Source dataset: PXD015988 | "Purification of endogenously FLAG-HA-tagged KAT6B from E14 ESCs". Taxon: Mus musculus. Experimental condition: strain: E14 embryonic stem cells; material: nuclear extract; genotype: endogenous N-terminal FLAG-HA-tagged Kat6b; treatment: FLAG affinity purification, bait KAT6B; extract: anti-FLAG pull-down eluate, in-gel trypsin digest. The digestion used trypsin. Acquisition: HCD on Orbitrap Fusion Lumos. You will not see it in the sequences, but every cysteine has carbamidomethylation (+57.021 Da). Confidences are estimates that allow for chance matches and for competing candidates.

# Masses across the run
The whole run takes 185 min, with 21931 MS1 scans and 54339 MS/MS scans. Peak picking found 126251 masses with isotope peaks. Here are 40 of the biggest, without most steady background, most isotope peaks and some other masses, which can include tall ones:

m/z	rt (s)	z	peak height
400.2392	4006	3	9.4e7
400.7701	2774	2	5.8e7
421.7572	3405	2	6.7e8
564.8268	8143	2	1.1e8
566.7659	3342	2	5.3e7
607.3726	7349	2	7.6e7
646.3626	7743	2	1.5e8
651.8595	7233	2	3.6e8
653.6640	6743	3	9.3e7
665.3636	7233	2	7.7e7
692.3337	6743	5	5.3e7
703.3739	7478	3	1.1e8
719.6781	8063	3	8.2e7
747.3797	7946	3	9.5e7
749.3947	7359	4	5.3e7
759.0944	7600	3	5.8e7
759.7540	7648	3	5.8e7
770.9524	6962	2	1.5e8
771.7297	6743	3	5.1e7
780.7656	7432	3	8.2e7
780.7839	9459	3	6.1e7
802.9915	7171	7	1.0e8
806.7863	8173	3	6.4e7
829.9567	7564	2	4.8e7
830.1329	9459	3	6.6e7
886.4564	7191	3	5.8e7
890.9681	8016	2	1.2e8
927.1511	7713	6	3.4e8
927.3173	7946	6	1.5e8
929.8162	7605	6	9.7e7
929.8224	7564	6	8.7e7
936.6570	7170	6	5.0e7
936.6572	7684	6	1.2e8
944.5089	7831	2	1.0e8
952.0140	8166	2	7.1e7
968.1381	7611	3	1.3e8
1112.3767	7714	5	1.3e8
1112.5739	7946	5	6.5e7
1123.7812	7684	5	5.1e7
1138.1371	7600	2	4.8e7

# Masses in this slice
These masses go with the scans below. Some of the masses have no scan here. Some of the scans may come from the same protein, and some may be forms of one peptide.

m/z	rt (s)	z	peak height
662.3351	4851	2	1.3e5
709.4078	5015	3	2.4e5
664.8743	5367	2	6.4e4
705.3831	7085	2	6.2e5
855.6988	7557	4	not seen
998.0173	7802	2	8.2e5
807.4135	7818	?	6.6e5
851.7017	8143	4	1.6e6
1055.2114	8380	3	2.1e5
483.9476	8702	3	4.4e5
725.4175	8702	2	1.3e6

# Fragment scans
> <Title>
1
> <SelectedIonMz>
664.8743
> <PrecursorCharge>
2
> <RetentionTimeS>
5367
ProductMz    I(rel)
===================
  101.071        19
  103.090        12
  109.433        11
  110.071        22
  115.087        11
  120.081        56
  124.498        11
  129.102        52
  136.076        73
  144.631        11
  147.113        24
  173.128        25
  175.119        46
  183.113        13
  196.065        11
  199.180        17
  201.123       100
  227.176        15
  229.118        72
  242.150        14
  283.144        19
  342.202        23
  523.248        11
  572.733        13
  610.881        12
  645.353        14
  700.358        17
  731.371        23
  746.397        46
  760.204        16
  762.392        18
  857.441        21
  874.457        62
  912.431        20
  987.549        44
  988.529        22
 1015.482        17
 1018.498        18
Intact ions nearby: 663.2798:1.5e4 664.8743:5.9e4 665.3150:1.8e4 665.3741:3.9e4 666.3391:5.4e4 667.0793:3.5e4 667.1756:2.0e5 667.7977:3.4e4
Annotated peaks: 101.07 (Q immonium) | 175.12 (y1) | 199.18 (internal-II-CO) | 201.12 (a2) | 227.18 (internal-II) | 229.12 (b2) | 242.15 (internal-IQ) | 342.20 (b3) | 645.35 (y5) | 746.40 (y6) | 857.44 (y7-NH3) | 874.46 (y7) | 987.55 (y8)
Potential peptides: {"EVIIQTEDIIR": "near certain"}
From: Exocyst complex component 6 (Exoc6, Q8R313)

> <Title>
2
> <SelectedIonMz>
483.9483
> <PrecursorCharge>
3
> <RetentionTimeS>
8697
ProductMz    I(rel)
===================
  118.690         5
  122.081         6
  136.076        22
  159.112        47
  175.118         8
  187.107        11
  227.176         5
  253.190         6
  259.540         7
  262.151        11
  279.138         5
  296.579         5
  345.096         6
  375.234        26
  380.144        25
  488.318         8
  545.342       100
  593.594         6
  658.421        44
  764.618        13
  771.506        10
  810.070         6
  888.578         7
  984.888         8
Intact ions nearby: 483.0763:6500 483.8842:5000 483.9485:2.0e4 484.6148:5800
Annotated peaks: 136.08 (Y immonium) | 159.11 (a2) | 175.12 (y1) | 187.11 (b2) | 227.18 (internal-IL) | 262.15 (y2) | 375.23 (y3) | 380.14 (internal-YTD) | 488.32 (y4) | 545.34 (y5) | 658.42 (y6) | 771.51 (y7)
Potential peptides: {"SVYTDILLGLLSR": "near certain"}
From: DEAH (Asp-Glu-Ala-His) box polypeptide 37 (Dhx37, Q6NZL1)

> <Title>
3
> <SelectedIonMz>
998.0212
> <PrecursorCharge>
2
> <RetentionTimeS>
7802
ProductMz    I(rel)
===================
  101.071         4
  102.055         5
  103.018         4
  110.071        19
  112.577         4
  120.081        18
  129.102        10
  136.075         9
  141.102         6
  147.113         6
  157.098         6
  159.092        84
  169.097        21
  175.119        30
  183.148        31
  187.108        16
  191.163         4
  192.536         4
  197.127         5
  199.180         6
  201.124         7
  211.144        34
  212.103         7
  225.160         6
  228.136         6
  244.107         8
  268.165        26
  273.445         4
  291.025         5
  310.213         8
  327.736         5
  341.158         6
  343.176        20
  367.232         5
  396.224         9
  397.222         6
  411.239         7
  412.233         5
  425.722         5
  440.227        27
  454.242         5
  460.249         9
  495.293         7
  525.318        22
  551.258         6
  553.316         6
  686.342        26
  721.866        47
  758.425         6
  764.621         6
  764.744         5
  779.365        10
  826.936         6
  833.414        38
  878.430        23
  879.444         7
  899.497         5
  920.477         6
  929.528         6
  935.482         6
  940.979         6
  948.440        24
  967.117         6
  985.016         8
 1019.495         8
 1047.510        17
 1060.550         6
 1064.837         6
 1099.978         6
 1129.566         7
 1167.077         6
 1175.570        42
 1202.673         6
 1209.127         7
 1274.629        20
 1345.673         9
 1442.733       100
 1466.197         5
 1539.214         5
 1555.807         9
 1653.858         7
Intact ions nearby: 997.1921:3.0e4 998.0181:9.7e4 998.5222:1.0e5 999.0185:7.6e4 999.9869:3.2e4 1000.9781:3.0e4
Annotated peaks: 101.07 (Q immonium) | 102.06 (E immonium) | 120.08 (F immonium) | 129.10 (a2) | 141.10 (internal-PA-CO) | 157.10 (b2) | 159.09 (W immonium) | 169.10 (internal-PA) | 175.12 (y1) | 183.15 (internal-PL-CO) | 211.14 (internal-PL) | 228.14 (internal-VQ) | 244.11 (internal-GW) | 268.17 (internal-PAV) | 341.16 (internal-GWP) | 343.18 (b3) | 396.22 (internal-PAVQ) | 397.22 (internal-WPL) | 412.23 (a4) | 440.23 (b4) | 454.24 (internal-GWPL) | 460.25 (y4) | 495.29 (internal-PAVQV) | 525.32 (a5) | 553.32 (b5) | 686.34 (y6) | 721.87 (y13(2+)) | 826.94 (y15(2+)) | 833.41 (y7) | 948.44 (y8) | 1047.51 (y9) | 1175.57 (y10) | 1274.63 (y11) | 1345.67 (y12) | 1442.73 (y13) | 1555.81 (y14)
Potential peptides: {"VGWPLPAVQVDFPEGIDR": "near certain"}
From: DEAH (Asp-Glu-Ala-His) box polypeptide 37 (Dhx37, Q6NZL1)

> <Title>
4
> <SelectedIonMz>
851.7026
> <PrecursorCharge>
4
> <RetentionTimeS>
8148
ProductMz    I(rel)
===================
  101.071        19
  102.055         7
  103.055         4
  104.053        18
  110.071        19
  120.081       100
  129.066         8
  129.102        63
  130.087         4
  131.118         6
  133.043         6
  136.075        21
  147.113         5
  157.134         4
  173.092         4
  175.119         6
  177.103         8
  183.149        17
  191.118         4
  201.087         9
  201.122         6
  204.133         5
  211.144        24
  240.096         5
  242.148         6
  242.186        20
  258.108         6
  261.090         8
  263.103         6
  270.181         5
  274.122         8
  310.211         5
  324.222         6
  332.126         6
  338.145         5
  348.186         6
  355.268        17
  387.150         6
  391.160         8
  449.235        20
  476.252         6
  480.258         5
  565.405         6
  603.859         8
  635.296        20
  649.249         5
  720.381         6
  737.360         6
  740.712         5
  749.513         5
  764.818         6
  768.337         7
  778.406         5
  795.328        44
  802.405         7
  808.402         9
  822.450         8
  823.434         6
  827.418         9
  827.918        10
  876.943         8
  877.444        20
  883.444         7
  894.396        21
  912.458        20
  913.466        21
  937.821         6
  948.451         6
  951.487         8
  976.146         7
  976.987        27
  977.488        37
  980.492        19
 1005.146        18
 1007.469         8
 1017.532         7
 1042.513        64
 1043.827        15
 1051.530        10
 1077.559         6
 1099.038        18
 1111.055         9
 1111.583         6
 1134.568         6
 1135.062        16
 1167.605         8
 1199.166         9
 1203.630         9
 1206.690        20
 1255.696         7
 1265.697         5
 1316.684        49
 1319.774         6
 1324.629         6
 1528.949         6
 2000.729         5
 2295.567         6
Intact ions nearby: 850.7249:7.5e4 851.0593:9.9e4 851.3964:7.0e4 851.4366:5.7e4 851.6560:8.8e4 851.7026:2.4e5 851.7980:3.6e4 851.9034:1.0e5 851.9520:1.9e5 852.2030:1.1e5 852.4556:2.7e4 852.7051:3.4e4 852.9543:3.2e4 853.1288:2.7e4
Annotated peaks: 101.07 (Q immonium) | 102.06 (E immonium) | 104.05 (M immonium) | 110.07 (H immonium) | 129.10 (y1-H2O) | 130.09 (y1-NH3) | 133.04 (C(cam) immonium) | 147.11 (y1) | 204.13 (y2) | 242.15 (internal-AVA) | 242.19 (b2) | 310.21 (internal-PIV) | 332.13 (internal-MEA) | 338.15 (internal-AEH) | 348.19 (y4) | 355.27 (b3) | 387.15 (internal-EEQ) | 449.24 (y5) | 565.41 (b5) | 603.86 (b11(2+)) | 635.30 (y7) | 795.33 (y8) | 827.42 (y16(2+)) | 827.92 (y16(2+)+i) | 876.94 (y17(2+)) | 877.44 (y17(2+)+i) | 894.40 (y9) | 912.46 (y18(2+)) | 976.99 (y19(2+)) | 977.49 (y19(2+)+i) | 1007.47 (y10) | 1042.51 (y20(2+)) | 1099.04 (y21(2+)) | 1134.57 (y22(2+)) | 1135.06 (y22(2+)+i) | 1206.69 (b11) | 1316.68 (y13) | 1319.77 (b12)
Potential peptides: {"LKLPILAEEQAIMEAVAEHPIVIVCGETGSGK via the M+1 peak": "near certain"}
From: DEAH (Asp-Glu-Ala-His) box polypeptide 37 (Dhx37, Q6NZL1)

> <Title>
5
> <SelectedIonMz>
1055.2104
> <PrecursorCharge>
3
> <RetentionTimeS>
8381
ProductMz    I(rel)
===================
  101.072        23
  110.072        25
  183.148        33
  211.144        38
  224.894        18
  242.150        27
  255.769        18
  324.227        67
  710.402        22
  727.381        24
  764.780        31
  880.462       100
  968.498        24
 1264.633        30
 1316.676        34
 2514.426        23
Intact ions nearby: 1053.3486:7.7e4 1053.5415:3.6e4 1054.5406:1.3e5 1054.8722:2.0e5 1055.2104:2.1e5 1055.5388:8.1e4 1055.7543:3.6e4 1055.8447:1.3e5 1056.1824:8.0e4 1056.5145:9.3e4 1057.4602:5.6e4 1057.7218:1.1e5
Annotated peaks: 101.07 (Q immonium) | 110.07 (H immonium) | 183.15 (a2) | 211.14 (b2) | 242.15 (internal-AVA) | 324.23 (b3) | 727.38 (y14(2+)) | 1316.68 (y13)
Potential peptides: {"LPILAEEQAIMEAVAEHPIVIVCGETGSGK via the M+2 peak": "toss-up"}
From: DEAH (Asp-Glu-Ala-His) box polypeptide 37 (Dhx37, Q6NZL1), if the peptide is right

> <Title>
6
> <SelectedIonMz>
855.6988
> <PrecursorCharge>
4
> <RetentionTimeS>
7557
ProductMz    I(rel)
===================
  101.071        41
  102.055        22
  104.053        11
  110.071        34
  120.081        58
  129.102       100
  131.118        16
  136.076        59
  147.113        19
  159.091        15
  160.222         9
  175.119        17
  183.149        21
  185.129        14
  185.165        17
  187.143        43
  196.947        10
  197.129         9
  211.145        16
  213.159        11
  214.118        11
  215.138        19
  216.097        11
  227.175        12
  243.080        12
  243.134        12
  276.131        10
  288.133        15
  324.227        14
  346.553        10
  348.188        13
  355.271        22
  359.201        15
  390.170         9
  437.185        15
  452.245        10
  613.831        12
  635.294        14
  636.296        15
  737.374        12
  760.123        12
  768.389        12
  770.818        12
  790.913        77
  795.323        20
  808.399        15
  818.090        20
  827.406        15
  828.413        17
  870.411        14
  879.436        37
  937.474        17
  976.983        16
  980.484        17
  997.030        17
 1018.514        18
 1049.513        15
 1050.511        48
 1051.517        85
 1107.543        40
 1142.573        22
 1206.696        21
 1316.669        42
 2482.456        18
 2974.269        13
Annotated peaks: 101.07 (Q immonium) | 102.06 (E immonium) | 104.05 (M immonium) | 110.07 (H immonium) | 129.10 (y1-H2O) | 147.11 (y1) | 324.23 (internal-LPI) | 348.19 (y4) | 355.27 (b3) | 635.29 (y7) | 636.30 (y7+i) | 795.32 (y8) | 827.41 (y16(2+)) | 976.98 (y19(2+)) | 1050.51 (y20(2+)) | 1142.57 (y22(2+)) | 1206.70 (b11) | 1316.67 (y13)
Potential peptides: {"LKLPILAEEQAIM[Oxidation]EAVAEHPIVIVCGETGSGK via the M+1 peak": "very likely", "LKLPILAEEQ[Deamidated]AIM[Oxidation]EAVAEHPIVIVCGETGSGK": "long shot"}
A deamidated peptide is hard to tell from a heavier isotope of the unmodified one.
From: DEAH (Asp-Glu-Ala-His) box polypeptide 37 (Dhx37, Q6NZL1)

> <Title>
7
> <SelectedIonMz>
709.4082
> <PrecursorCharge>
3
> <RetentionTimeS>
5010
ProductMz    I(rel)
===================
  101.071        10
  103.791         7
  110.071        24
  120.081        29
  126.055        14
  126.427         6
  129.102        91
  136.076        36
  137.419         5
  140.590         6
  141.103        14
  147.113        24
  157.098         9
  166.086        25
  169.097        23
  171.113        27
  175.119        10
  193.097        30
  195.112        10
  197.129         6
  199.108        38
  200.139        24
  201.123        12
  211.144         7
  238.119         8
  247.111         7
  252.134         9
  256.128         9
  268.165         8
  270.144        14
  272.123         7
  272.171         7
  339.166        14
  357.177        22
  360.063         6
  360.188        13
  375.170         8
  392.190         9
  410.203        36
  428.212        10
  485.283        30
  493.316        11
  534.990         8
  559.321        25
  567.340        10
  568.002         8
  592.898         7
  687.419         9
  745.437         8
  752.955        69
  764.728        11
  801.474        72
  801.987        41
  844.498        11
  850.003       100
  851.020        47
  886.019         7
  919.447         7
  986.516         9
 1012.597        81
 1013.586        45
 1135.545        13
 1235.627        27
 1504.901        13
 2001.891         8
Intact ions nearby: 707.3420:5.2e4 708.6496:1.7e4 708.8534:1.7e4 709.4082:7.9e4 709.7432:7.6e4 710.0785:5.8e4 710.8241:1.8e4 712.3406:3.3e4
Annotated peaks: 120.08 (F immonium) | 141.10 (internal-PA-CO) | 169.10 (internal-PA) | 171.11 (a2) | 175.12 (y1) | 195.11 (internal-PP) | 197.13 (internal-PV) | 199.11 (b2) | 200.14 (internal-AK) | 211.14 (internal-IP) | 238.12 (internal-PAS-H2O) | 252.13 (b3-H2O) | 256.13 (internal-PAS) | 268.17 (internal-PVA) | 270.14 (b3) | 339.17 (b4-H2O) | 357.18 (b4) | 410.20 (b5-H2O) | 428.21 (b5) | 485.28 (y4) | 493.32 (internal-PPVAK) | 559.32 (internal-PPPPVA) | 745.44 (y6) | 752.96 (y14(2+)) | 801.47 (y15(2+)) | 844.50 (y7) | 850.00 (y16(2+)) | 986.52 (b11) | 1012.60 (y9) | 1504.90 (y14)
Potential peptides: {"TPASAPPPPVAKPAVFIPVNR": "near certain"}
From: DEAH (Asp-Glu-Ala-His) box polypeptide 37 (Dhx37, Q6NZL1)

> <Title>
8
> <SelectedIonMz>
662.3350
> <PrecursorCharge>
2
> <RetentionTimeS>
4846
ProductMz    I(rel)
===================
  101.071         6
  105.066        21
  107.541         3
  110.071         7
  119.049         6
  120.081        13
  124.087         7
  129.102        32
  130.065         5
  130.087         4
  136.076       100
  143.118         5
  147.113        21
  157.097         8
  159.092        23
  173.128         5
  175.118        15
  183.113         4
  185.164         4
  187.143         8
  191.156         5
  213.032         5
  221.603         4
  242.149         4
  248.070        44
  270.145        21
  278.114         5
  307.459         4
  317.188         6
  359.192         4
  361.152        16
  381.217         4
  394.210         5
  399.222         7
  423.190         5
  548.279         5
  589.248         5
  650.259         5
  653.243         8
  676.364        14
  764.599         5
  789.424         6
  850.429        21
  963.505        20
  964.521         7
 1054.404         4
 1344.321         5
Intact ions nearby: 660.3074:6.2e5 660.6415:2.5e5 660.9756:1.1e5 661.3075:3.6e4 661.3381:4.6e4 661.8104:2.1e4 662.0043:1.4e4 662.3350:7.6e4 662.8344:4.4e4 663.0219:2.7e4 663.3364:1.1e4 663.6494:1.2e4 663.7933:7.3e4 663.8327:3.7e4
Annotated peaks: 129.10 (y1-H2O) | 130.09 (y1-NH3) | 147.11 (y1) | 248.07 (b2) | 361.15 (b3) | 676.36 (y6) | 850.43 (y8) | 963.51 (y9)
Potential peptides: {"SCLLSSPSTMLK": "very likely"}
From: DEAH (Asp-Glu-Ala-His) box polypeptide 37 (Dhx37, Q6NZL1)

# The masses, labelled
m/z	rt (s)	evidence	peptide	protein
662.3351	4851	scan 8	SCLLSSPSTMLK	Dhx37
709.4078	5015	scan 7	TPASAPPPPVAKPAVFIPVNR	Dhx37
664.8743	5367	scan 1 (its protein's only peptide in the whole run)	EVIIQTEDIIR	Exoc6 (rests on one peptide)
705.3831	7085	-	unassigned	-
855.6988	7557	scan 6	LKLPILAEEQAIM[Oxidation]EAVAEHPIVIVCGETGSGK via the M+1 peak	Dhx37
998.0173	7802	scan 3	VGWPLPAVQVDFPEGIDR	Dhx37
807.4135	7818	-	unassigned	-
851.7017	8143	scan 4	LKLPILAEEQAIMEAVAEHPIVIVCGETGSGK via the M+1 peak	Dhx37
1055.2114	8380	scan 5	LPILAEEQAIMEAVAEHPIVIVCGETGSGK via the M+2 peak (uncertain)	Dhx37, if the peptide is right
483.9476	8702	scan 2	SVYTDILLGLLSR	Dhx37
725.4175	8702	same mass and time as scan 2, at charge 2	SVYTDILLGLLSR	Dhx37

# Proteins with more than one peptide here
- Scans 2, 3, 4, 6, 7 and 8: 5 peptides of DEAH (Asp-Glu-Ala-His) box polypeptide 37 (Dhx37, Q6NZL1). These scans cover residues 217-237, 246-277, 374-386, 1036-1053 and 1075-1086 of its 1150 residues. Scan 5 may belong here too.